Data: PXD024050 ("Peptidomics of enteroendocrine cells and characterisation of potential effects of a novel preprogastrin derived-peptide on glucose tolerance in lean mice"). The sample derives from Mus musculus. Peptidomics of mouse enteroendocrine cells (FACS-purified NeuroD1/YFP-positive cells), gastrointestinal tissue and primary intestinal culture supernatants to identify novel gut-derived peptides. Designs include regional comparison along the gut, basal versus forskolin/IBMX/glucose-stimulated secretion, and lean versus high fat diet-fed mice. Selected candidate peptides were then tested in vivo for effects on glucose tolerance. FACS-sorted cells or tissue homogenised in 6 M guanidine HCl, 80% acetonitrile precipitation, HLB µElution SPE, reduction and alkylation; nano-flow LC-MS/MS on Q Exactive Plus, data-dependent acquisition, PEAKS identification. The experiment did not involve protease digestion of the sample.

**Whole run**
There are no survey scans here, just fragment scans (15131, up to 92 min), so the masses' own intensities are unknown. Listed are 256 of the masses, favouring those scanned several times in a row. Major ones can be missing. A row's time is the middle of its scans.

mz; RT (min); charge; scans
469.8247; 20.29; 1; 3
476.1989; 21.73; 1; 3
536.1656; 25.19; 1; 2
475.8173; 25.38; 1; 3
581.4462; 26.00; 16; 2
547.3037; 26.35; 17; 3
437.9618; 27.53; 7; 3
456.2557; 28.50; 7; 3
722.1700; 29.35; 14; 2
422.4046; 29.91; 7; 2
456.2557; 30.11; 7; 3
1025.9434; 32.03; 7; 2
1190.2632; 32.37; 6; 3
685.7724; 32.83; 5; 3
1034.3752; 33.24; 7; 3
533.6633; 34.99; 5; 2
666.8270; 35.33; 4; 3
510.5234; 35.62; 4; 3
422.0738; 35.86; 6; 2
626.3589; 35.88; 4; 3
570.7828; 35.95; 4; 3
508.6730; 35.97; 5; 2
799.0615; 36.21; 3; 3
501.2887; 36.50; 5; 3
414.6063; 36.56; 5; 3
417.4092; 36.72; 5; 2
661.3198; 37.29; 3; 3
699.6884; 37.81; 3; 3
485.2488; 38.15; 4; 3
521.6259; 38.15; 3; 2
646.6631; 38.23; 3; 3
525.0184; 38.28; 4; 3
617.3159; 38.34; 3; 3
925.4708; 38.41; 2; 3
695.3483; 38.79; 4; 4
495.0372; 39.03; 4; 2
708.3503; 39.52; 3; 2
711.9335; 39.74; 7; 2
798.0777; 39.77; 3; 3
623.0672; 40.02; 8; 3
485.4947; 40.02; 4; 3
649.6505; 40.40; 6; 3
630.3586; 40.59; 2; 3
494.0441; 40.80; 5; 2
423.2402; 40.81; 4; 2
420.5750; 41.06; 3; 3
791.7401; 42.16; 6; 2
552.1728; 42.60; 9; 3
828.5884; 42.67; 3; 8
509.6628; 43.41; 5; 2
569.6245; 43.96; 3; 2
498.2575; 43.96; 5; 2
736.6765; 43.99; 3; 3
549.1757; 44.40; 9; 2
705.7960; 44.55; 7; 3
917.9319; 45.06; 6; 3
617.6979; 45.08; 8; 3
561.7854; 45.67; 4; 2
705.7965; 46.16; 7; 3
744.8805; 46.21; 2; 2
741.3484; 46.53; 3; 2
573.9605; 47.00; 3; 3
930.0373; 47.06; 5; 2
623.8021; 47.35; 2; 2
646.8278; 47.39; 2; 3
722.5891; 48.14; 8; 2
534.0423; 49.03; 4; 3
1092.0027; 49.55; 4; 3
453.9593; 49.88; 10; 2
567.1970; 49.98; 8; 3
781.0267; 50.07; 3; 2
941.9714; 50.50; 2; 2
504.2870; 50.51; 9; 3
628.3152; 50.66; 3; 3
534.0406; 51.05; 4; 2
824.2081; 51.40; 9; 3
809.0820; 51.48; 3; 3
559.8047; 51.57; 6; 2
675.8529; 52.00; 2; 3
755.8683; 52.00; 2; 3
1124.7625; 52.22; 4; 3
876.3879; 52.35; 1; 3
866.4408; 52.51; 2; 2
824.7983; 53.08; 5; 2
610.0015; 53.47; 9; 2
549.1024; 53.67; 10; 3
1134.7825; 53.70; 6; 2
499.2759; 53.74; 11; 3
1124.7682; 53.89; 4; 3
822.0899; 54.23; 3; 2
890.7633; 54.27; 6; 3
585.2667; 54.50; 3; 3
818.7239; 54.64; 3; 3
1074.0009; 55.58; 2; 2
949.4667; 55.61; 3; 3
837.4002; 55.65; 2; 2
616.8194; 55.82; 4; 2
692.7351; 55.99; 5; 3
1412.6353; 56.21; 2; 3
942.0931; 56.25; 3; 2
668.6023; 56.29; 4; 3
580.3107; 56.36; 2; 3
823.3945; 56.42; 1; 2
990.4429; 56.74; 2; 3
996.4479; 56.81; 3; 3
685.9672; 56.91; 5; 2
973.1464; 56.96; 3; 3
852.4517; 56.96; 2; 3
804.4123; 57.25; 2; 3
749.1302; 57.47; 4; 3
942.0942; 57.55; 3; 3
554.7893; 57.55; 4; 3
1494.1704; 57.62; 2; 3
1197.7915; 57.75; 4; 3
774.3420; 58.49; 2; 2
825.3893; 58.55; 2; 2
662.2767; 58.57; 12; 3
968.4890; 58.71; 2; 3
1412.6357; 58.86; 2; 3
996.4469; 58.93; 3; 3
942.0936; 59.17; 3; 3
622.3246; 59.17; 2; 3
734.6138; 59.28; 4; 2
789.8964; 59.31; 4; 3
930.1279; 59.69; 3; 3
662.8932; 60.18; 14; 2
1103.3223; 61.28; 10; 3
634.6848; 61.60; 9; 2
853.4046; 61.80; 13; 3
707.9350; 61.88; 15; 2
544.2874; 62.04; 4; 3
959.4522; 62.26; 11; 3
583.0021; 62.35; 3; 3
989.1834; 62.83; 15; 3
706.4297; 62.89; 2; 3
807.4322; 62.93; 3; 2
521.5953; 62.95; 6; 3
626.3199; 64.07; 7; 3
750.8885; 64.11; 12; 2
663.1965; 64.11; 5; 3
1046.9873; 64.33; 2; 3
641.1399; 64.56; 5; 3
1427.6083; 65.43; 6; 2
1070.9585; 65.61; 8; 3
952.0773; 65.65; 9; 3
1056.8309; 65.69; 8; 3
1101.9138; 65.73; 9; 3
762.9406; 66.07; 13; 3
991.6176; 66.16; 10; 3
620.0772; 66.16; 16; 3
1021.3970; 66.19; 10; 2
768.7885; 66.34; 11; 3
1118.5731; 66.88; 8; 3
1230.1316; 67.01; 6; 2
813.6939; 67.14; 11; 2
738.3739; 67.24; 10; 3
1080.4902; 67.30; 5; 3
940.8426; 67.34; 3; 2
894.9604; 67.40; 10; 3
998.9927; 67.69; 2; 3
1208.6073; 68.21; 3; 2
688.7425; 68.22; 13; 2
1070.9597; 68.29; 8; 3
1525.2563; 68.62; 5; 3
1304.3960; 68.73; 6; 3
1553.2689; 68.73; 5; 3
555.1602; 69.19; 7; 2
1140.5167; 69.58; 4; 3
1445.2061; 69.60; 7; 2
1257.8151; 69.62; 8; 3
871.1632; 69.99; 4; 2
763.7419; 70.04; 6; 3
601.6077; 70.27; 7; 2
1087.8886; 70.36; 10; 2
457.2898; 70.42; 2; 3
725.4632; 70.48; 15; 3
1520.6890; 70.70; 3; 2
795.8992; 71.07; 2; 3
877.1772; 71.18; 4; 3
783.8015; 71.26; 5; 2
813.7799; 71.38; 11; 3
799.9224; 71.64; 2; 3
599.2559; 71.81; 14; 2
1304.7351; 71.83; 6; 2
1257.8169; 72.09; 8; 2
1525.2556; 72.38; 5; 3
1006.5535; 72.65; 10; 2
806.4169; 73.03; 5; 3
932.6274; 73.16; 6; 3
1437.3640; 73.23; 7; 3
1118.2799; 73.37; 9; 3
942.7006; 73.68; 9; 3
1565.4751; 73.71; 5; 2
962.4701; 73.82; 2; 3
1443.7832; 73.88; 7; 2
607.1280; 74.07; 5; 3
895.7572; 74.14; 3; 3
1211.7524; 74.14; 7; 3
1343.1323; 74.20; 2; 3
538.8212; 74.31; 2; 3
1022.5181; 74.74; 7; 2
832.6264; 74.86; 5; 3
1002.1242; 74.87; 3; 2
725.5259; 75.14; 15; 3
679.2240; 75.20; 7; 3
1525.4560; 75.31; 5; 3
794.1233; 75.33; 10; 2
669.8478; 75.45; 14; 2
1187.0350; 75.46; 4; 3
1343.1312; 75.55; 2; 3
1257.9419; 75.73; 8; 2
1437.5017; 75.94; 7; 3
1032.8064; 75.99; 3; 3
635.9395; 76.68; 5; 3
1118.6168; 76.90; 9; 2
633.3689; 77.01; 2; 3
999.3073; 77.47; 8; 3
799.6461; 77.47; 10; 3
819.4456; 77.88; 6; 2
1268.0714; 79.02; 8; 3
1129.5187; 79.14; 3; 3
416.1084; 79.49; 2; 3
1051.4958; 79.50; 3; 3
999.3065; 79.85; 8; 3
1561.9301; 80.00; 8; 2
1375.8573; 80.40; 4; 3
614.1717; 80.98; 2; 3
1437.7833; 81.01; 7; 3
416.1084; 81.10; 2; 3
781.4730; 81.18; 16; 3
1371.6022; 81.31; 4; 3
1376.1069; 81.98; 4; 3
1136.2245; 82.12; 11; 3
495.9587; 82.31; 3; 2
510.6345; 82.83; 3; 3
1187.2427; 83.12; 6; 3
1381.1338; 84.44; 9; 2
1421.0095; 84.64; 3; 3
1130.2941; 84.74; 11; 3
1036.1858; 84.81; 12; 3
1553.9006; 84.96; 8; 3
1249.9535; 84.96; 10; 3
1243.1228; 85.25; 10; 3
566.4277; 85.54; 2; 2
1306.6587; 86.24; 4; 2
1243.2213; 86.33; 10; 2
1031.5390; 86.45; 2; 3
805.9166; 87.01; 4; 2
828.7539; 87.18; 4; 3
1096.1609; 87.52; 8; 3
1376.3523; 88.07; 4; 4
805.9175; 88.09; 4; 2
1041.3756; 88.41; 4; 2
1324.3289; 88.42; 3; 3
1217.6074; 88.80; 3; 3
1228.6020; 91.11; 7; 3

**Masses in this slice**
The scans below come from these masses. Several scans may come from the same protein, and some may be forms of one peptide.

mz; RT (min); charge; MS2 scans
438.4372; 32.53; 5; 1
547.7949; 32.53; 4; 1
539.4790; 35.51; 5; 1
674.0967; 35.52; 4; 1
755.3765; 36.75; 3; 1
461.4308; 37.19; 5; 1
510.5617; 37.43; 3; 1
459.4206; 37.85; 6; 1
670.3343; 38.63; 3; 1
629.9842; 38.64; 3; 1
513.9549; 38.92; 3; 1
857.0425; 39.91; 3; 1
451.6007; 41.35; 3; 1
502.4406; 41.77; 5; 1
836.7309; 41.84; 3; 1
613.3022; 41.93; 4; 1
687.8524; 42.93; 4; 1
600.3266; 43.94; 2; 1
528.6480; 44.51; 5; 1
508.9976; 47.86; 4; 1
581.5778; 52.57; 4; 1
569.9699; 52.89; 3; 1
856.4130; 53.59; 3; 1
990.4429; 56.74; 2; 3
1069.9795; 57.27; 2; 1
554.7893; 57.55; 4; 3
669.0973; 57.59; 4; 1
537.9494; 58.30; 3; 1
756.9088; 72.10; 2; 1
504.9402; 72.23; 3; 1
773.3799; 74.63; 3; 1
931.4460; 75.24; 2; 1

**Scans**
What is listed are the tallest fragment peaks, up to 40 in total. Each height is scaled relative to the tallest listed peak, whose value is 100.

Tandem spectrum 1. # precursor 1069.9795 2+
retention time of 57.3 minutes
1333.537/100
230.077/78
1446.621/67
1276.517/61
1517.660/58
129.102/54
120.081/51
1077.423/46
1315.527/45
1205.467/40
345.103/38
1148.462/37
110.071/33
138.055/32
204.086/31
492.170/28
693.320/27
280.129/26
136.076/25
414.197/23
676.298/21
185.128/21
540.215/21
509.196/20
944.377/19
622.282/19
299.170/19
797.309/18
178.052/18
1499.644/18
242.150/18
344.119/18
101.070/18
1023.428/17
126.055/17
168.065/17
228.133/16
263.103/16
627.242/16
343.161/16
Proposed peptide: NSNSHSSTFDAGAGIALNDNF
Confidence: 90%
Protein: Glyceraldehyde-3-phosphate dehydrogenase (Gapdh, P16858)
Fragment matches:
mz,ion
110.071,imm. H
120.081,imm. F
185.128,int(IA)
228.133,int(LN)
230.077,int(ND)
242.150,int(AGI)
263.103,y2-NH3
280.129,y2
299.170,int(ALN)
343.161,int(LND)
344.119,int(NDN)
414.197,int(ALND)
492.170,y4-NH3
509.196,y4
540.215,b5
622.282,y5
627.242,b6
676.298,y6-NH3
693.320,y6
797.309,b8-H2O
944.377,b9-H2O
1077.423,b10
1148.462,b11
1276.517,b13
1315.527,b14-H2O
1333.537,b14
1446.621,b15
1499.644,b16-H2O
1517.660,b16

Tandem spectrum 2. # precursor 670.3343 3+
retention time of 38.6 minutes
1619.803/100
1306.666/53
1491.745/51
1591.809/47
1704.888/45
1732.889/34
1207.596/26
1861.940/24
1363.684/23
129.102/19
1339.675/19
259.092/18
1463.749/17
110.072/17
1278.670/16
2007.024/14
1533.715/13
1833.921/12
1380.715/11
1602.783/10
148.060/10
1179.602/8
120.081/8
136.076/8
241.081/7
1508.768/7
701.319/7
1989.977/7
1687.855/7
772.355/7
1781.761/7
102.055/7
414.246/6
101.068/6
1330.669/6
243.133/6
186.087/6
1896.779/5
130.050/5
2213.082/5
Proposed peptide: YARVC[Carbamidomethyl]RSGSGLVGQQLEE
Confidence: 90%
Protein: Clusterin (Clu, Q06890)
Fragment matches:
mz,ion
102.055,imm. E
130.050,y1-H2O
136.076,imm. Y
148.060,y1
186.087,int(GQ)
243.133,int(LE)
259.092,y2-H2O
1179.602,a11
1207.596,b11
1278.670,a12
1306.666,b12
1363.684,b13
1463.749,a14
1491.745,b14
1591.809,a15
1602.783,b15-NH3
1619.803,b15
1704.888,a16
1732.889,b16
1861.940,b17

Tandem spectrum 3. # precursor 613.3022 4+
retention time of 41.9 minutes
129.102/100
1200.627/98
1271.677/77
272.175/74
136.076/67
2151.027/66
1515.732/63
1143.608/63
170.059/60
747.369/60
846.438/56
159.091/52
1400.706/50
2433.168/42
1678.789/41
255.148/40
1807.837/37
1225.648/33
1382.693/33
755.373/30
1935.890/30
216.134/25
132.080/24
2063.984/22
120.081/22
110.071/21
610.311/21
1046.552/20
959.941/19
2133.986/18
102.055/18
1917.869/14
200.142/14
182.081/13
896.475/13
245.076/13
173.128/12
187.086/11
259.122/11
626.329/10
Proposed peptide: WISKQEYDEAGPSIVHRKC[Carbamidomethyl]F
Confidence: 99%
Protein: Actin, aortic smooth muscle (Acta2, P62737) (or a close relative)
Fragment matches:
mz,ion
102.055,imm. E
110.071,imm. H
120.081,imm. F
136.076,imm. Y
159.091,imm. W
216.134,int(SK)
245.076,int(DE)
272.175,a2
610.311,y4
626.329,b5-NH3
747.369,y5
755.373,y19(3+)
846.438,y6
959.941,y16-NH3(2+)
1046.552,y8
1143.608,y9
1200.627,y10
1382.693,y12-H2O
1400.706,y12
1515.732,y13
1678.789,y14
1807.837,y15
1917.869,y16-H2O
1935.890,y16
2063.984,y17
2133.986,y18-NH3
2151.027,y18

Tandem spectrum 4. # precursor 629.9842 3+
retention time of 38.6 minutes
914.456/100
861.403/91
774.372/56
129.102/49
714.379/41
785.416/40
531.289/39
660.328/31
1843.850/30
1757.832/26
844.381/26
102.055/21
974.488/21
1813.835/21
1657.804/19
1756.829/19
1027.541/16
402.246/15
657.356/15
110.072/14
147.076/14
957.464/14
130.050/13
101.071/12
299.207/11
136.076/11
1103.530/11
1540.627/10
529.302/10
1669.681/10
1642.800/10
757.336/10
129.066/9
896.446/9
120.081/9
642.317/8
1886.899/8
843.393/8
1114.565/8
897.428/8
Proposed peptide: KAVTEQGAELSNEERNL
Confidence: 99%
Protein: 14-3-3 protein theta (Ywhaq, P68254)
Fragment matches:
mz,ion
101.071,imm. Q
102.055,imm. E
129.066,int(GA)
299.207,b3
402.246,y3
529.302,b5
531.289,y4
642.317,y5-H2O
657.356,b6
660.328,y5
714.379,b7
774.372,y6
785.416,b8
843.393,y7-H2O
844.381,y7-NH3
861.403,y7
896.446,b9-H2O
897.428,b9-NH3
914.456,b9
957.464,y8-NH3
974.488,y8
1027.541,b10
1103.530,y9
1114.565,b11
1642.800,b15
1756.829,b16
1757.832,b16+i

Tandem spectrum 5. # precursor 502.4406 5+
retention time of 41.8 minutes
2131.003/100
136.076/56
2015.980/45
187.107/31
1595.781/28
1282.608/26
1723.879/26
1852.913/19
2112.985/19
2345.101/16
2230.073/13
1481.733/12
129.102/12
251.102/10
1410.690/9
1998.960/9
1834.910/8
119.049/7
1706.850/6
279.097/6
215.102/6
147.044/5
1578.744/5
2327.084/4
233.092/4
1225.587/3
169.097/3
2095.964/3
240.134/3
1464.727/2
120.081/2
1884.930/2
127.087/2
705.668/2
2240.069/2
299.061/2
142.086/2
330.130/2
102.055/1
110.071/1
Proposed peptide: YDVDYEKNAKGSNYWRNRVM
Confidence: 99%
Protein: Protein disulfide-isomerase A3 (Pdia3, P27773)
Fragment matches:
mz,ion
102.055,imm. E
136.076,imm. Y
187.107,int(DV-CO)
215.102,int(DV)
251.102,a2
279.097,b2
330.130,int(DVD)
1225.587,y9
1282.608,y10
1410.690,y11
1481.733,y12
1578.744,y13-NH3
1595.781,y13
1706.850,y14-NH3
1723.879,y14
1834.910,y15-H2O
1852.913,y15
1998.960,y16-NH3
2015.980,y16
2112.985,y17-H2O
2131.003,y17
2230.073,y18
2327.084,y19-H2O
2345.101,y19

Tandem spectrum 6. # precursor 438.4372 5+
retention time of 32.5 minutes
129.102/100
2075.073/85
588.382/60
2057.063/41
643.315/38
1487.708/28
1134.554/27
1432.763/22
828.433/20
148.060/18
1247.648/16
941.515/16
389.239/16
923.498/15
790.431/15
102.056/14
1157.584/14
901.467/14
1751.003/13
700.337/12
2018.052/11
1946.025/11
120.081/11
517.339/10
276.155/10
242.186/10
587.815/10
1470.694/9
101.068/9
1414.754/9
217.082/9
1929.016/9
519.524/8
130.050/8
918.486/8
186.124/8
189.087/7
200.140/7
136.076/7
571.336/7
Proposed peptide: LGNIRSDGKISEQSDAKLKE
Confidence: 99%
Protein: ATP synthase F(1) complex subunit alpha, mitochondrial (Atp5f1a, Q03265)
Fragment matches:
mz,ion
102.056,imm. E
130.050,y1-H2O
148.060,y1
186.124,int(GK)
189.087,int(SE-CO)
200.140,int(AK)
217.082,int(SE)
242.186,int(KI)
276.155,y2
389.239,y3
517.339,y4
790.431,y7
901.467,y8-NH3
918.486,y8
923.498,b9-H2O
941.515,b9
1134.554,y10
1247.648,y11
1414.754,y13-H2O
1432.763,y13
2018.052,y18
2057.063,y19-H2O
2075.073,y19

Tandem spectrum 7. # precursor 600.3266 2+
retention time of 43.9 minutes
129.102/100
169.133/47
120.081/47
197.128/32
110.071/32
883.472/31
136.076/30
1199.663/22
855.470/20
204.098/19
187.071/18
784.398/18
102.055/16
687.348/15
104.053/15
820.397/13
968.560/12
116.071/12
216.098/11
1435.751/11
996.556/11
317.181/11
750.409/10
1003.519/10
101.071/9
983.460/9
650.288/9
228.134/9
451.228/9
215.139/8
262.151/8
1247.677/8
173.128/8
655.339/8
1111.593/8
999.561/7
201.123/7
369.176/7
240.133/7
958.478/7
Proposed peptide: PVLC[Carbamidomethyl]KDAVLNA
Confidence: 85%
Protein: Pyruvate kinase PKM (Pkm, P52480)
Fragment matches:
mz,ion
169.133,a2
187.071,y2-NH3
197.128,b2
204.098,y2
317.181,y3
784.398,b7
855.470,a8
883.472,b8
968.560,a9
996.556,b9
1003.519,y9

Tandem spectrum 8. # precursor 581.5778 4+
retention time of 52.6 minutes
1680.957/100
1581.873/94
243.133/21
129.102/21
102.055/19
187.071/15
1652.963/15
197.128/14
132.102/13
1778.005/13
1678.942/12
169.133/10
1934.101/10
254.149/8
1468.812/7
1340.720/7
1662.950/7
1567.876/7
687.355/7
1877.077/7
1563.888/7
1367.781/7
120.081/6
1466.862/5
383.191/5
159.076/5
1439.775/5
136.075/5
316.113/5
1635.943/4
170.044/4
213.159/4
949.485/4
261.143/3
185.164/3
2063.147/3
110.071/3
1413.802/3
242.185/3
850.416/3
Proposed peptide: IKEGDVVKRTGAIVDVPVGEEL
Confidence: 90%
Protein: ATP synthase F(1) complex subunit alpha, mitochondrial (Atp5f1a, Q03265)
Fragment matches:
mz,ion
102.055,imm. E
132.102,y1
159.076,int(TG)
169.133,int(VP-CO)
185.164,int(IV-CO)
187.071,int(EG)
197.128,int(VP)
213.159,int(IV)
242.185,b2
243.133,y2-H2O
254.149,int(PVG)
261.143,y2
316.113,int(GEE)
383.191,int(PVGE)
1367.781,b13
1466.862,b14
1563.888,b15-H2O
1581.873,b15
1652.963,a16
1662.950,b16-H2O
1680.957,b16
1778.005,b17
1877.077,b18
1934.101,b19
2063.147,b20

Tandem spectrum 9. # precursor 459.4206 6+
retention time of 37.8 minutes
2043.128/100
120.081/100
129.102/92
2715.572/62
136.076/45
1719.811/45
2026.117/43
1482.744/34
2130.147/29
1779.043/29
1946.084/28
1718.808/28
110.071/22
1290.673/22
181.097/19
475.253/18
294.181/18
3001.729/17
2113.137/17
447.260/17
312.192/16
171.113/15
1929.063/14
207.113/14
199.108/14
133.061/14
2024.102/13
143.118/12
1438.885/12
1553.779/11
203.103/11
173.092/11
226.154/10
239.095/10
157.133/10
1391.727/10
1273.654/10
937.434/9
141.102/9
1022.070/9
Proposed peptide: PTIYFSPANKKLTPKKYEGGRELN
Confidence: 90%
Protein: Protein disulfide-isomerase A3 (Pdia3, P27773)
Fragment matches:
mz,ion
120.081,imm. F
133.061,y1
136.076,imm. Y
171.113,a2
181.097,b2-H2O
199.108,b2
226.154,int(PK)
294.181,b3-H2O
312.192,b3
447.260,a4
475.253,b4
937.434,y8
1022.070,y18(2+)
1273.654,y11-NH3
1290.673,y11
1391.727,y12
1929.063,y17-NH3
1946.084,y17
2026.117,y18-NH3
2043.128,y18
2113.137,y19-NH3
2130.147,y19

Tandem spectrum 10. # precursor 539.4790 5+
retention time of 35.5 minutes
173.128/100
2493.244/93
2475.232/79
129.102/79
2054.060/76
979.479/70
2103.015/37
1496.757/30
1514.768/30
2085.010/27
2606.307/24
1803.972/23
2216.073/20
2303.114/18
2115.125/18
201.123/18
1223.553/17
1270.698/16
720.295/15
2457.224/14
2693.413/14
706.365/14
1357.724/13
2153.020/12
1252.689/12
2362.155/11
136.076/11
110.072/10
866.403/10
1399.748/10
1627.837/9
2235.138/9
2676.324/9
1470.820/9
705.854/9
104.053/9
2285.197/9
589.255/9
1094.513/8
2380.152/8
Proposed peptide: SLEEAKKKKEDALEDTRDSEMKL
Confidence: 90%
Protein: Clusterin (Clu, Q06890)
Fragment matches:
mz,ion
104.053,imm. M
173.128,a2
201.123,b2
979.479,y8
1094.513,y9
1223.553,y10
1357.724,b12
1470.820,b13
2235.138,y19
2303.114,b20
2475.232,y21-H2O
2493.244,y21
2606.307,y22

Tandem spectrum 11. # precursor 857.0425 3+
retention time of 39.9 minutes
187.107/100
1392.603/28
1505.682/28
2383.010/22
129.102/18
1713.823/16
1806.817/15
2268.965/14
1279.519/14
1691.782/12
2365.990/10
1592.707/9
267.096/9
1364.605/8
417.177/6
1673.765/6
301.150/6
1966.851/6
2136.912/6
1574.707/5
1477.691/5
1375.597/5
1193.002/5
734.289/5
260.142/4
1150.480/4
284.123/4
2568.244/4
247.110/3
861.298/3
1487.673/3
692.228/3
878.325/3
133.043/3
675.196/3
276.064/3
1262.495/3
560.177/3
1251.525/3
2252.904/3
Proposed peptide: MKGQC[Carbamidomethyl]EKC[Carbamidomethyl]QEILSVDC[Carbamidomethyl]STNNPA
Confidence: 98%
Protein: Clusterin (Clu, Q06890)
Fragment matches:
mz,ion
133.043,imm. C(cam)
187.107,y2
260.142,b2
276.064,int(DC[Carbamidomethyl])
284.123,y3-NH3
301.150,y3
734.289,b6
861.298,y8-NH3
878.325,y8
1150.480,b9
1251.525,a10
1262.495,b10-NH3
1279.519,b10
1364.605,a11
1375.597,b11-NH3
1392.603,b11
1477.691,a12
1487.673,b12-H2O
1505.682,b12
1574.707,b13-H2O
1592.707,b13
1673.765,b14-H2O
1691.782,b14
1806.817,b15
1966.851,b16
2136.912,b18-H2O
2268.965,b19
2365.990,b20-NH3
2383.010,b20

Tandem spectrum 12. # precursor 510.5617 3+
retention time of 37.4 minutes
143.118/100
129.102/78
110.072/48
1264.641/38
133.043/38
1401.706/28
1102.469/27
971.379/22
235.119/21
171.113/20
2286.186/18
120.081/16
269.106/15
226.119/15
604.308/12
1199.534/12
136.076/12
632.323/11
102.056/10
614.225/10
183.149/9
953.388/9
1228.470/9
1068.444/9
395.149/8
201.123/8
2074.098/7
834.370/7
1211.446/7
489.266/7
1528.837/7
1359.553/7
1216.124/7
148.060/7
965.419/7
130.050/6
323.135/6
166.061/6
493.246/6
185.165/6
Proposed peptide: GLC[Carbamidomethyl]PHMTEDNKDL
Confidence: 99%
Protein: Protein disulfide-isomerase A3 (Pdia3, P27773)
Fragment matches:
mz,ion
102.056,imm. E
110.072,imm. H
133.043,imm. C(cam)
143.118,a2
171.113,b2
395.149,int(C[Carbamidomethyl]PH)
489.266,y4
834.370,y7
965.419,y8
1102.469,y9
1199.534,y10
1359.553,y11

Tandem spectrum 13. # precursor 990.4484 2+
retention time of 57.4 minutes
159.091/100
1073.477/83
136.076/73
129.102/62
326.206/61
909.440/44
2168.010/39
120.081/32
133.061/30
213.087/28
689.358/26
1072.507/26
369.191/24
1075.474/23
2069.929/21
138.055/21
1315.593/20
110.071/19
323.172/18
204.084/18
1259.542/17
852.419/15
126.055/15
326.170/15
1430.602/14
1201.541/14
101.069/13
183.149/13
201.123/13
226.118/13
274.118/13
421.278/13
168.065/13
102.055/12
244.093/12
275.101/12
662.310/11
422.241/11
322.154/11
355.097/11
Proposed peptide: ISWYDNEYGYSNRVVD
Confidence: 90%
Protein: Glyceraldehyde-3-phosphate dehydrogenase (Gapdh, P16858)
Fragment matches:
mz,ion
102.055,imm. E
136.076,imm. Y
159.091,imm. W
201.123,b2
369.191,b3-H2O
689.358,y6
852.419,y7
909.440,y8
1072.507,y9
1201.541,y10
1315.593,y11
1430.602,y12

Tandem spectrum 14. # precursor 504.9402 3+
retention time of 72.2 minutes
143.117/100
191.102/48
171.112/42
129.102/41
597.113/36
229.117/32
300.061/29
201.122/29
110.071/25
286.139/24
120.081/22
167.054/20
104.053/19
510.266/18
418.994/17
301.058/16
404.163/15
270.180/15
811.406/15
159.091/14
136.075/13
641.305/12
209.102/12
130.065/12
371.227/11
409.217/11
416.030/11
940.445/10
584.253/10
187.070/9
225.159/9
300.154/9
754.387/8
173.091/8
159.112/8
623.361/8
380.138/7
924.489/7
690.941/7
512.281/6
Proposed peptide: GIVEGLMTTVHAITA
Confidence: 90%
Protein: Glyceraldehyde-3-phosphate dehydrogenase (Gapdh, P16858)
Fragment matches:
mz,ion
104.053,imm. M
110.071,imm. H
143.117,a2
171.112,b2
173.091,y2-H2O
191.102,y2
270.180,b3
286.139,int(VEG)
300.154,int(EGL)
409.217,int(TVHA)
512.281,y5

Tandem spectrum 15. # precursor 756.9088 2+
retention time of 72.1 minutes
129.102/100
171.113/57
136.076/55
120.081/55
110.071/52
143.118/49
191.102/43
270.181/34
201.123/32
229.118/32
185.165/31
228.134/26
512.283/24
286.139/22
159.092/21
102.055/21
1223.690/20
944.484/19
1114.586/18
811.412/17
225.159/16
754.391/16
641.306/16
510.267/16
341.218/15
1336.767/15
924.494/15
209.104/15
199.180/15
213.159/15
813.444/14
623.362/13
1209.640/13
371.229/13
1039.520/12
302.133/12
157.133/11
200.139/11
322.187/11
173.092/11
Same neutral mass as scan 14, in a different charge state and at about the same time. Shared peaks include scan 14's b2, b3, y2 and y5.
Proposed peptide: GIVEGLMTTVHAITA
Confidence: 99%
Protein: Glyceraldehyde-3-phosphate dehydrogenase (Gapdh, P16858)
Fragment matches:
mz,ion
102.055,imm. E
110.071,imm. H
143.118,a2
171.113,b2
173.092,y2-H2O
191.102,y2
270.181,b3
286.139,int(VEG)
322.187,int(HAI)
512.283,y5
813.444,y8
944.484,y9
1114.586,y11
1209.640,b12

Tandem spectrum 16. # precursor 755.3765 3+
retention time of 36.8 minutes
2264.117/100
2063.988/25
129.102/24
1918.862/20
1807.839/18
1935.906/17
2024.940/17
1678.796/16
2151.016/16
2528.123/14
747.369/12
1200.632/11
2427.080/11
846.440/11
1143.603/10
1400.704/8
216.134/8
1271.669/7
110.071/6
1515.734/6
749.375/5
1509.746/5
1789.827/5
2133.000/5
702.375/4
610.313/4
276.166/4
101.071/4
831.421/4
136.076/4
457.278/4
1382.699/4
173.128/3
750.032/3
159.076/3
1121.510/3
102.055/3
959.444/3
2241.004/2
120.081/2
Against scan 3, the neutral mass is about 186.07 Da lighter. Recurring here: scan 3's y10, y12, y13, y14, y15, y16, y17 and y18.
Proposed peptide: ISKQEYDEAGPSIVHRKC[Carbamidomethyl]F
Confidence: 99%
Protein: Actin, aortic smooth muscle (Acta2, P62737) (or a close relative)
Fragment matches:
mz,ion
101.071,imm. Q
102.055,imm. E
110.071,imm. H
120.081,imm. F
136.076,imm. Y
173.128,a2
216.134,int(SK)
457.278,b4
610.313,y4
747.369,y5
749.375,b6
846.440,y6
959.444,y16-H2O(2+)
1121.510,b10
1143.603,y9
1200.632,y10
1271.669,y11
1382.699,y12-H2O
1400.704,y12
1515.734,y13
1678.796,y14
1789.827,y15-H2O
1807.839,y15
1918.862,y16-NH3
1935.906,y16
2063.988,y17
2133.000,y18-H2O
2151.016,y18
2264.117,precursor

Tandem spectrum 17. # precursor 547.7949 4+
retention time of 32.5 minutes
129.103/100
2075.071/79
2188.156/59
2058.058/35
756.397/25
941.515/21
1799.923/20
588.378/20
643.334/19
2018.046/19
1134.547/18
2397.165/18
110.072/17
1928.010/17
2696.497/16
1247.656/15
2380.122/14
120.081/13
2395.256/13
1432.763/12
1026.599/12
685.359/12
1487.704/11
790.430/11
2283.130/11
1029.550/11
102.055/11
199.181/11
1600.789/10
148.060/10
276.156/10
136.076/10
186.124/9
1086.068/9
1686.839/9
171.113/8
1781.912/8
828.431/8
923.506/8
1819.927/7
The same neutral mass as scan 6, at another charge and at about the same time. The peaks in common include scan 6's b9, y1, y2, y7, y11, y13, y18 and y19.
Proposed peptide: LGNIRSDGKISEQSDAKLKE
Confidence: 99%
Protein: ATP synthase F(1) complex subunit alpha, mitochondrial (Atp5f1a, Q03265)
Fragment matches:
mz,ion
102.055,imm. E
148.060,y1
171.113,b2
186.124,int(GK)
276.156,y2
756.397,b7
790.430,y7
923.506,b9-H2O
941.515,b9
1247.656,y11
1432.763,y13
1600.789,b15
1781.912,b17-H2O
1799.923,b17
2018.046,y18
2058.058,y19-NH3
2075.071,y19
2188.156,precursor

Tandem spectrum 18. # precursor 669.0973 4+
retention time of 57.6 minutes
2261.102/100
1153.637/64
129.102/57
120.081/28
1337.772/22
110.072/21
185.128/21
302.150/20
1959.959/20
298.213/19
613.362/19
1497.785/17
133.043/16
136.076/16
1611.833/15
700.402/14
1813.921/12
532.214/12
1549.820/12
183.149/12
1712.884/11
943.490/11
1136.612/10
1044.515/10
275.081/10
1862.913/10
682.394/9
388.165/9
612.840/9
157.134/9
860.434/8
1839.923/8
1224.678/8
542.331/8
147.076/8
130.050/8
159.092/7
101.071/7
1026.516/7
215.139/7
Proposed peptide: KIVSNASC[Carbamidomethyl]TTNC[Carbamidomethyl]LAPLAKVIHDNF
Confidence: 90%
Protein: Glyceraldehyde-3-phosphate dehydrogenase (Gapdh, P16858)
Fragment matches:
mz,ion
110.072,imm. H
120.081,imm. F
133.043,imm. C(cam)
157.134,int(LA-CO)
185.128,int(LA)
275.081,int(NC[Carbamidomethyl])
388.165,int(NC[Carbamidomethyl]L)
532.214,y4
542.331,b5
612.840,y11(2+)
613.362,b6
682.394,b7-H2O
700.402,b7
860.434,b8
943.490,y8
1044.515,b10-H2O
1136.612,y10-NH3
1153.637,y10
1224.678,y11
1337.772,y12
1497.785,y13
1611.833,y14
1712.884,y15
1813.921,y16

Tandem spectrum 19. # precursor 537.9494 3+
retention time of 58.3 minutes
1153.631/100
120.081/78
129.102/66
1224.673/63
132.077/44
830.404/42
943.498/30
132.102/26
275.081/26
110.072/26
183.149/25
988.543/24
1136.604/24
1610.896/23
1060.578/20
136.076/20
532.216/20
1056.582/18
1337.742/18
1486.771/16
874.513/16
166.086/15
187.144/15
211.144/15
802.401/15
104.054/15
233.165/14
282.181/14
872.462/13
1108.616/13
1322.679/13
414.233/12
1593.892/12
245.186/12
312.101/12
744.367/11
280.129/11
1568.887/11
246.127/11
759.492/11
Against scan 18, this peptide measures about 1061.53 Da lighter. The peaks in common include scan 18's y4, y8, y10 and y11.
Proposed peptide: NC[Carbamidomethyl]LAPLAKVIHDNF
Confidence: 99%
Protein: Glyceraldehyde-3-phosphate dehydrogenase (Gapdh, P16858)
Fragment matches:
mz,ion
110.072,imm. H
120.081,imm. F
166.086,y1
183.149,int(PL-CO)
211.144,int(PL)
275.081,b2
280.129,y2
282.181,int(LAP)
532.216,y4
744.367,y6
872.462,y7
943.498,y8
1056.582,y9
1136.604,y10-NH3
1153.631,y10
1224.673,y11

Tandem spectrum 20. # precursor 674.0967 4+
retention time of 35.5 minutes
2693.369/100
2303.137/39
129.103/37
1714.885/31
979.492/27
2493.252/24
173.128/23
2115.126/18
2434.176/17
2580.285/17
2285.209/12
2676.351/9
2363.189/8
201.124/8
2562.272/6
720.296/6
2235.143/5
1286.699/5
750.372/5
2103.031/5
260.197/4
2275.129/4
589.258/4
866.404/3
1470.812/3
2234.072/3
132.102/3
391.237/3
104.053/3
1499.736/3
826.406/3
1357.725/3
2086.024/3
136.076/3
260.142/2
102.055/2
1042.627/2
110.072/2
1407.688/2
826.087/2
Same neutral mass as scan 10, at another charge and at about the same time. Recurring here: that scan's b2, b12, b13, b20, y8 and y21.
Proposed peptide: SLEEAKKKKEDALEDTRDSEMKL
Confidence: 90%
Protein: Clusterin (Clu, Q06890)
Fragment matches:
mz,ion
102.055,imm. E
104.053,imm. M
132.102,y1
173.128,a2
201.124,b2
260.142,int(MK)
260.197,y2
391.237,y3
979.492,y8
1042.627,b9
1286.699,b11
1357.725,b12
1407.688,y12
1470.812,b13
1714.885,b15
2275.129,a20
2303.137,b20
2434.176,b21
2493.252,y21
2562.272,b22
2693.369,precursor

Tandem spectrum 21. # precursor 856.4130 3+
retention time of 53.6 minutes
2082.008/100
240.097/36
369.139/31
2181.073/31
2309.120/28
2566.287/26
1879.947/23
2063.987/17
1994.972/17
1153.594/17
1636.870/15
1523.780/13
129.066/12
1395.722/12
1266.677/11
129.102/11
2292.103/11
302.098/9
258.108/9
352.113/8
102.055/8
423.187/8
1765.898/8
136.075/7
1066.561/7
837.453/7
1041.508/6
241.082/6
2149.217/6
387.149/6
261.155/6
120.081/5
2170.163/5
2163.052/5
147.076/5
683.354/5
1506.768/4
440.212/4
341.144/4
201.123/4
Proposed peptide: EQEVSDNELQELSTQGSRYINK
Confidence: 99%
Protein: Clusterin (Clu, Q06890)
Fragment matches:
mz,ion
102.055,a1
129.102,y1-H2O
136.075,imm. Y
201.123,int(LS)
240.097,b2-H2O
241.082,b2-NH3
258.108,b2
261.155,y2
369.139,b3-H2O
387.149,b3
837.453,y7
1041.508,y18(2+)
1066.561,y9
1153.594,y10
1266.677,y11
1395.722,y12
1523.780,y13
1636.870,y14
1765.898,y15
1879.947,y16
1994.972,y17
2063.987,y18-H2O
2082.008,y18
2163.052,y19-H2O
2181.073,y19
2292.103,y20-H2O

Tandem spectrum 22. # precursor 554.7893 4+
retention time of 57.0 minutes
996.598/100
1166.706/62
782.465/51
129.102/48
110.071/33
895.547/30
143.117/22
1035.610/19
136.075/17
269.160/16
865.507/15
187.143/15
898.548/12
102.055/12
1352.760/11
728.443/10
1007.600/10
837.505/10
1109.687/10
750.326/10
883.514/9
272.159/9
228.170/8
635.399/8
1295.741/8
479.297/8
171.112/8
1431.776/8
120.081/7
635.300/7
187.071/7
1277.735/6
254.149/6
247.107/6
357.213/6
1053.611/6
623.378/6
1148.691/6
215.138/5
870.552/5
Proposed peptide: VKEYDDNGEGITIFRPLHL
Confidence: 99%
Protein: Protein disulfide-isomerase A3 (Pdia3, P27773)
Fragment matches:
mz,ion
102.055,imm. E
110.071,imm. H
120.081,imm. F
136.075,imm. Y
143.117,int(GI-CO)
171.112,int(GI)
187.071,int(GE)
187.143,int(IT-CO)
215.138,int(IT)
228.170,b2
254.149,int(GIT-H2O)
269.160,y2
272.159,int(GIT)
357.213,b3
479.297,y4
635.300,b5
635.399,y5
750.326,b6
782.465,y6
895.547,y7
996.598,y8
1109.687,y9
1148.691,y10-H2O
1166.706,y10
1277.735,y11-H2O
1295.741,y11
1352.760,y12

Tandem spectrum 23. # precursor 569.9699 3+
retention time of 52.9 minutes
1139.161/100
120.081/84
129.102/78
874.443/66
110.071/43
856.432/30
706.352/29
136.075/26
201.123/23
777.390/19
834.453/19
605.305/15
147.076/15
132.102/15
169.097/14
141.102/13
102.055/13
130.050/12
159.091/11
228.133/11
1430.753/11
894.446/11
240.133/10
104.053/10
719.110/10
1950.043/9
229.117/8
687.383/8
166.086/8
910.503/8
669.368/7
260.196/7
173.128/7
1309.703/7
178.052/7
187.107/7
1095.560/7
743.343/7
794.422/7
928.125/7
Proposed peptide: MKLNISFPATGC[Carbamidomethyl]QKL
Confidence: 98%
Protein: Small ribosomal subunit protein eS6 (Rps6, P62754)
Fragment matches:
mz,ion
104.053,imm. M
120.081,imm. F
132.102,y1
141.102,int(PA-CO)
169.097,int(PA)
173.128,int(IS-CO)
201.123,int(IS)
228.133,int(LN)
260.196,y2
605.305,y5
669.368,b6-H2O
687.383,b6
706.352,y6
777.390,y7
834.453,b7
856.432,y8-H2O
874.443,y8
1430.753,y13-H2O

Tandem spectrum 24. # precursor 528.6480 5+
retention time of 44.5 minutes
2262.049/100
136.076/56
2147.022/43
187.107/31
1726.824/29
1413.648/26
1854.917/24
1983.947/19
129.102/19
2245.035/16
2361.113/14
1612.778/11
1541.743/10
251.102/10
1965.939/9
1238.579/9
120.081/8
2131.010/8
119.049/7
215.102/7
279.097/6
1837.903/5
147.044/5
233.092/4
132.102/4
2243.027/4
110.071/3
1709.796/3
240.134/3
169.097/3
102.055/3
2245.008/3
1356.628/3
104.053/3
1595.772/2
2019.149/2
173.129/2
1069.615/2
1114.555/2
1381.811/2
Relative to scan 5, the neutral mass is about 131.04 Da heavier. Shared peaks include that scan's b2. Moved by the same mass: that scan's y9 to 1356.628 (y10 here), y10 to 1413.648 (y11 here), y11 to 1541.743 (y12 here), y12 to 1612.778 (y13 here), y13 to 1726.824 (y14 here).
Proposed peptide: YDVDYEKNAKGSNYWRNRVMM
Confidence: 99%
Protein: Protein disulfide-isomerase A3 (Pdia3, P27773)
Fragment matches:
mz,ion
102.055,imm. E
104.053,imm. M
136.076,imm. Y
187.107,int(DV-CO)
215.102,int(DV)
251.102,a2
279.097,b2
1238.579,y20(2+)
1356.628,y10
1413.648,y11
1541.743,y12
1612.778,y13
1709.796,y14-NH3
1726.824,y14
1837.903,y15-NH3
1854.917,y15
1965.939,y16-H2O
1983.947,y16
2147.022,y17
2243.027,b18-NH3
2245.035,y18-NH3
2262.049,y18
2361.113,y19

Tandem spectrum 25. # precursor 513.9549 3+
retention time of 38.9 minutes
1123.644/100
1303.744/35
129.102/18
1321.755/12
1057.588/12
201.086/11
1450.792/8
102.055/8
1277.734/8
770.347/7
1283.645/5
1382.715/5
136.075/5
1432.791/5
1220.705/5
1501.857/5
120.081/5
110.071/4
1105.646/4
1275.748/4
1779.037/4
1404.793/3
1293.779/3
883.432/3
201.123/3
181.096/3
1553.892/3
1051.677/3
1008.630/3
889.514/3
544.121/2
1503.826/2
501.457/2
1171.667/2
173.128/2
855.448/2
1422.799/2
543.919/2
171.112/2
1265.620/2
Proposed peptide: LRRLAPITSDPTEA
Confidence: 85%
Protein: Pyruvate kinase PKM (Pkm, P52480)
Fragment matches:
mz,ion
102.055,imm. E
201.086,y2-H2O
1008.630,b9
1105.646,b10-H2O
1123.644,b10
1220.705,b11
1303.744,b12-H2O
1321.755,b12
1422.799,a13
1432.791,b13-H2O
1450.792,b13

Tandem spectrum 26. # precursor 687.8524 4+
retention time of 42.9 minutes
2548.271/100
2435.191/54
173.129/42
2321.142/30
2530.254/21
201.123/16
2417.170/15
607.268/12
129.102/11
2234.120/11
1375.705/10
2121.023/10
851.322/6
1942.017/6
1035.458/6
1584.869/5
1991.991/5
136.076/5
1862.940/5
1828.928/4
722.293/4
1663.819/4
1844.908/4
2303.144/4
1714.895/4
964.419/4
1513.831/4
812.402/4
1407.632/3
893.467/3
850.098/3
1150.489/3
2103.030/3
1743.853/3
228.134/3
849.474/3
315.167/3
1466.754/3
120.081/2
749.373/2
Proposed peptide: SLLNSLEEAKKKKEDALEDTRDSE
Confidence: 99%
Protein: Clusterin (Clu, Q06890)
Fragment matches:
mz,ion
173.129,a2
201.123,b2
228.134,int(LN)
315.167,int(LNS)
607.268,y5
722.293,y6
812.402,y21(3+)
850.098,y22(3+)
964.419,y8
1035.458,y9
1150.489,y10
1407.632,y12
1663.819,y14
1844.908,y16-H2O
1862.940,y16
1991.991,y17
2103.030,y18-H2O
2121.023,y18
2234.120,y19
2303.144,y20-H2O
2321.142,y20
2417.170,y21-H2O
2435.191,y21
2530.254,y22-H2O
2548.271,y22

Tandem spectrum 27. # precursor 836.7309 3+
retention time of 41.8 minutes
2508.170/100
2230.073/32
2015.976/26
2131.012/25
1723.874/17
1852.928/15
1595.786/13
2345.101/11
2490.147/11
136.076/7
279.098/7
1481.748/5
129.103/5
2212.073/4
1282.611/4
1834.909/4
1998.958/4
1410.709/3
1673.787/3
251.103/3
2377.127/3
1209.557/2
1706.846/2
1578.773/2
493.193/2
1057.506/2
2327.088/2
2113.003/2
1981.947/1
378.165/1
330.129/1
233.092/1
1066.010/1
The same neutral mass as scan 5, in a different charge state and at about the same time. Recurring here: scan 5's y12, y13, y14, y15, y16, y17, y18 and y19.
Proposed peptide: YDVDYEKNAKGSNYWRNRVM
Confidence: 99%
Protein: Protein disulfide-isomerase A3 (Pdia3, P27773)
Fragment matches:
mz,ion
136.076,imm. Y
251.103,a2
279.098,b2
330.129,int(DVD)
378.165,b3
493.193,b4
1057.506,y17-NH3(2+)
1066.010,y17(2+)
1282.611,y10
1410.709,y11
1481.748,y12
1578.773,y13-NH3
1595.786,y13
1706.846,y14-NH3
1723.874,y14
1834.909,y15-H2O
1852.928,y15
1998.958,y16-NH3
2015.976,y16
2113.003,y17-H2O
2131.012,y17
2212.073,y18-H2O
2230.073,y18
2327.088,y19-H2O
2345.101,y19
2508.170,precursor

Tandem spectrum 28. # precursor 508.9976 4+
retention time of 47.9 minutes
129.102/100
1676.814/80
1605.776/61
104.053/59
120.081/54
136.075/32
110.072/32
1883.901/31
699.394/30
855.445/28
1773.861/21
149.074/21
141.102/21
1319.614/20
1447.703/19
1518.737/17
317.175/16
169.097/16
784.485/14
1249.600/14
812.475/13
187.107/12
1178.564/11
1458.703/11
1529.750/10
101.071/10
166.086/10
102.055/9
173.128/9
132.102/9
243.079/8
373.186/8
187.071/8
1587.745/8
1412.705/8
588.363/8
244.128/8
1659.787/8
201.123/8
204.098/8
Proposed peptide: MQPASAKWYDRRDYVF
Confidence: 99%
Protein: Prostaglandin E synthase 3 (Ptges3, Q9R0Q7)
Fragment matches:
mz,ion
101.071,imm. Q
104.053,imm. M
120.081,imm. F
136.075,imm. Y
141.102,int(PA-CO)
166.086,y1
169.097,int(PA)
243.079,b2-NH3
855.445,y6
1319.614,y9
1447.703,y10
1518.737,y11
1587.745,b13-H2O
1605.776,b13
1659.787,y13-NH3
1676.814,y13
1773.861,y14
1883.901,y15-H2O

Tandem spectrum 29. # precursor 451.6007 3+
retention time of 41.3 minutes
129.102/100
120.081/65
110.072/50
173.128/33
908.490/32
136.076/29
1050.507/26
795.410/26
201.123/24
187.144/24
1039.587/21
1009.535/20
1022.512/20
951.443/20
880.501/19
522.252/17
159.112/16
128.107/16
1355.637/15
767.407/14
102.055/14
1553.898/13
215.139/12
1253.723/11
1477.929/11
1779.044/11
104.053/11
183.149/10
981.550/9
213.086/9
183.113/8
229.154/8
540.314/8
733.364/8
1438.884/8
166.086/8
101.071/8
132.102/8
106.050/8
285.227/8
Proposed peptide: VTLSGQKVTGHIL
Confidence: 90%
Protein: Pancreatic triacylglycerol lipase (Pnlip, Q6P8U6)
Fragment matches:
mz,ion
101.071,imm. Q
110.072,imm. H
132.102,y1
173.128,a2
183.113,b2-H2O
201.123,b2
540.314,y5
1039.587,y10
1253.723,y12

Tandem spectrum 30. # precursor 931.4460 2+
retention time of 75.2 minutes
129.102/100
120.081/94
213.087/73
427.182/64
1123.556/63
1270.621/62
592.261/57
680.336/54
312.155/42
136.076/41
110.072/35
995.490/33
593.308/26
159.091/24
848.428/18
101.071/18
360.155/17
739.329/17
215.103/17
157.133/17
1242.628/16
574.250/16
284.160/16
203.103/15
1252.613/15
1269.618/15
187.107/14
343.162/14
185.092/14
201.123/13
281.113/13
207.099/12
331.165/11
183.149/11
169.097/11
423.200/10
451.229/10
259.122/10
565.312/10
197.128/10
Proposed peptide: DVQLHSPAFQFPDVDF
Confidence: 99%
Protein: Clusterin (Clu, Q06890)
Fragment matches:
mz,ion
101.071,imm. Q
110.072,imm. H
120.081,imm. F
169.097,int(PA)
185.092,int(SP)
187.107,a2
213.087,int(PD)
215.103,b2
281.113,y2
312.155,int(PDV)
343.162,b3
360.155,int(FPD)
423.200,int(FQF)
427.182,int(PDVD)
565.312,a5
574.250,y5-H2O
592.261,y5
593.308,b5
680.336,b6
739.329,y6
848.428,b8
995.490,b9
1123.556,b10
1242.628,a11
1252.613,b11-H2O
1270.621,b11

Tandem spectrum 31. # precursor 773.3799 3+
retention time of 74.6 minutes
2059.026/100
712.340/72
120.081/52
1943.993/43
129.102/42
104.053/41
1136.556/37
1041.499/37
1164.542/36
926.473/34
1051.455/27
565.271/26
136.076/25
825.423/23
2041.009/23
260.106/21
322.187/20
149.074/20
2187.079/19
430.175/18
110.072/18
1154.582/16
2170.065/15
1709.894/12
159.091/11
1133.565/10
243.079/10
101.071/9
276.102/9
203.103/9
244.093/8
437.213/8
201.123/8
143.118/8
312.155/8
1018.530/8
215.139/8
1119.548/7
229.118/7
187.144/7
Proposed peptide: MQDSFARASGIIDTLFQDRF
Confidence: 99%
Protein: Clusterin (Clu, Q06890)
Fragment matches:
mz,ion
101.071,imm. Q
104.053,imm. M
120.081,imm. F
187.144,int(TL-CO)
201.123,int(ID-CO)
215.139,int(TL)
229.118,int(ID)
243.079,b2-NH3
244.093,int(QD)
260.106,b2
322.187,y2
437.213,y3
565.271,y4
712.340,y5
825.423,y6
926.473,y7
1041.499,y8
1051.455,b10
1136.556,a11
1154.582,y9
1164.542,b11
1709.894,y15
1943.993,y17
2041.009,y18-H2O
2059.026,y18
2170.065,y19-NH3
2187.079,y19

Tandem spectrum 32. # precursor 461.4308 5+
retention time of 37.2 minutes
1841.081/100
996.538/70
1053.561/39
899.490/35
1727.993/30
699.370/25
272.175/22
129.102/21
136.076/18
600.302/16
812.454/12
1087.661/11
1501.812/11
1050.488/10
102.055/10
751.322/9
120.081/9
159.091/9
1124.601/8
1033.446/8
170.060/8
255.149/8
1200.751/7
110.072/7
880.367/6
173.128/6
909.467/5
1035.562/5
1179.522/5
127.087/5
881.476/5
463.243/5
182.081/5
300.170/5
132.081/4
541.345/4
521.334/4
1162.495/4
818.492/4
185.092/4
Compared with scan 3, the neutral mass is about 147.06 Da lighter. Moved by the same mass: that scan's y4 to 463.243 (y3 here), y5 to 600.302 (y4 here), y6 to 699.370 (y5 here), y8 to 899.490 (y7 here), y9 to 996.538 (y8 here).
Proposed peptide: WISKQEYDEAGPSIVHRKC[Carbamidomethyl]
Confidence: 99%
Protein: Actin, aortic smooth muscle (Acta2, P62737) (or a close relative)
Fragment matches:
mz,ion
102.055,imm. E
110.072,imm. H
136.076,imm. Y
159.091,imm. W
185.092,int(PS)
272.175,a2
300.170,b2
463.243,y3
600.302,y4
699.370,y5
812.454,y6
881.476,y7-H2O
899.490,y7
996.538,y8
1050.488,b8
1053.561,y9
1124.601,y10
1162.495,b9-NH3
1179.522,b9

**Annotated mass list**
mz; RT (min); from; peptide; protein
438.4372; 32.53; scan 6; LGNIRSDGKISEQSDAKLKE; Atp5f1a
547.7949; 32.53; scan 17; LGNIRSDGKISEQSDAKLKE; Atp5f1a
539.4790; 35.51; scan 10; SLEEAKKKKEDALEDTRDSEMKL; Clu
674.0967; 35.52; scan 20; SLEEAKKKKEDALEDTRDSEMKL; Clu
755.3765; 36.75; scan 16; ISKQEYDEAGPSIVHRKC[Carbamidomethyl]F; Acta2 (or a close relative)
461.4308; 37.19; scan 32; WISKQEYDEAGPSIVHRKC[Carbamidomethyl]; Acta2 (or a close relative)
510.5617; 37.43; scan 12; GLC[Carbamidomethyl]PHMTEDNKDL; Pdia3
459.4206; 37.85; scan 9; PTIYFSPANKKLTPKKYEGGRELN; Pdia3
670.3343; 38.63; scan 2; YARVC[Carbamidomethyl]RSGSGLVGQQLEE; Clu
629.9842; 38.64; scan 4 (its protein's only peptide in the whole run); KAVTEQGAELSNEERNL; Ywhaq (rests on one peptide)
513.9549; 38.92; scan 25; LRRLAPITSDPTEA; Pkm
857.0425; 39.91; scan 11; MKGQC[Carbamidomethyl]EKC[Carbamidomethyl]QEILSVDC[Carbamidomethyl]STNNPA; Clu
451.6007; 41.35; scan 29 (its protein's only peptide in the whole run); VTLSGQKVTGHIL; Pnlip (rests on one peptide)
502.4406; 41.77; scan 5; YDVDYEKNAKGSNYWRNRVM; Pdia3
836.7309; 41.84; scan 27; YDVDYEKNAKGSNYWRNRVM; Pdia3
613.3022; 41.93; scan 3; WISKQEYDEAGPSIVHRKC[Carbamidomethyl]F; Acta2 (or a close relative)
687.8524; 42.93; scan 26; SLLNSLEEAKKKKEDALEDTRDSE; Clu
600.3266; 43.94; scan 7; PVLC[Carbamidomethyl]KDAVLNA; Pkm
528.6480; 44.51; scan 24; YDVDYEKNAKGSNYWRNRVMM; Pdia3
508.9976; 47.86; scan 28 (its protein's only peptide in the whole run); MQPASAKWYDRRDYVF; Ptges3 (rests on one peptide)
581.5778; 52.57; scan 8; IKEGDVVKRTGAIVDVPVGEEL; Atp5f1a
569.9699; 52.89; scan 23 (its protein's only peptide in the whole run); MKLNISFPATGC[Carbamidomethyl]QKL; Rps6 (rests on one peptide)
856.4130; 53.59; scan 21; EQEVSDNELQELSTQGSRYINK; Clu
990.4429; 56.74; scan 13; ISWYDNEYGYSNRVVD; Gapdh
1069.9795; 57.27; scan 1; NSNSHSSTFDAGAGIALNDNF; Gapdh
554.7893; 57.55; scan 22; VKEYDDNGEGITIFRPLHL; Pdia3
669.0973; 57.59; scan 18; KIVSNASC[Carbamidomethyl]TTNC[Carbamidomethyl]LAPLAKVIHDNF; Gapdh
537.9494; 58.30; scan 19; NC[Carbamidomethyl]LAPLAKVIHDNF; Gapdh
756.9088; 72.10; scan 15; GIVEGLMTTVHAITA; Gapdh
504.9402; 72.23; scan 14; GIVEGLMTTVHAITA; Gapdh
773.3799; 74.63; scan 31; MQDSFARASGIIDTLFQDRF; Clu
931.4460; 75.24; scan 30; DVQLHSPAFQFPDVDF; Clu

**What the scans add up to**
- Scans 1, 13, 14, 15, 18 and 19: 5 peptides of Glyceraldehyde-3-phosphate dehydrogenase (Gapdh, P16858). These scans cover residues 143-181, 285-305 and 309-324 of its 333 residues.
- Scans 2, 10, 11, 20, 21, 26, 30 and 31: 7 peptides of Clusterin (Clu, Q06890). These scans cover residues 22-43, 68-94, 124-141, 175-194, 258-273 and 297-318 of its 448 residues.
- Scans 3, 16 and 32: 3 peptides of Actin, aortic smooth muscle (Acta2, P62737). These scans cover residues 358-377 of its 377 residues. Each could also come from a close relative.
- Scans 5, 9, 12, 22, 24 and 27: 5 peptides of Protein disulfide-isomerase A3 (Pdia3, P27773). These scans cover residues 193-211, 242-254, 265-285 and 451-474 of its 505 residues.
- Scans 6, 8 and 17: 2 peptides of ATP synthase F(1) complex subunit alpha, mitochondrial (Atp5f1a, Q03265). These scans cover residues 125-146 and 523-542 of its 553 residues.
- Scans 7 and 25: 2 peptides of Pyruvate kinase PKM (Pkm, P52480). These scans cover residues 398-411 and 471-481 of its 531 residues.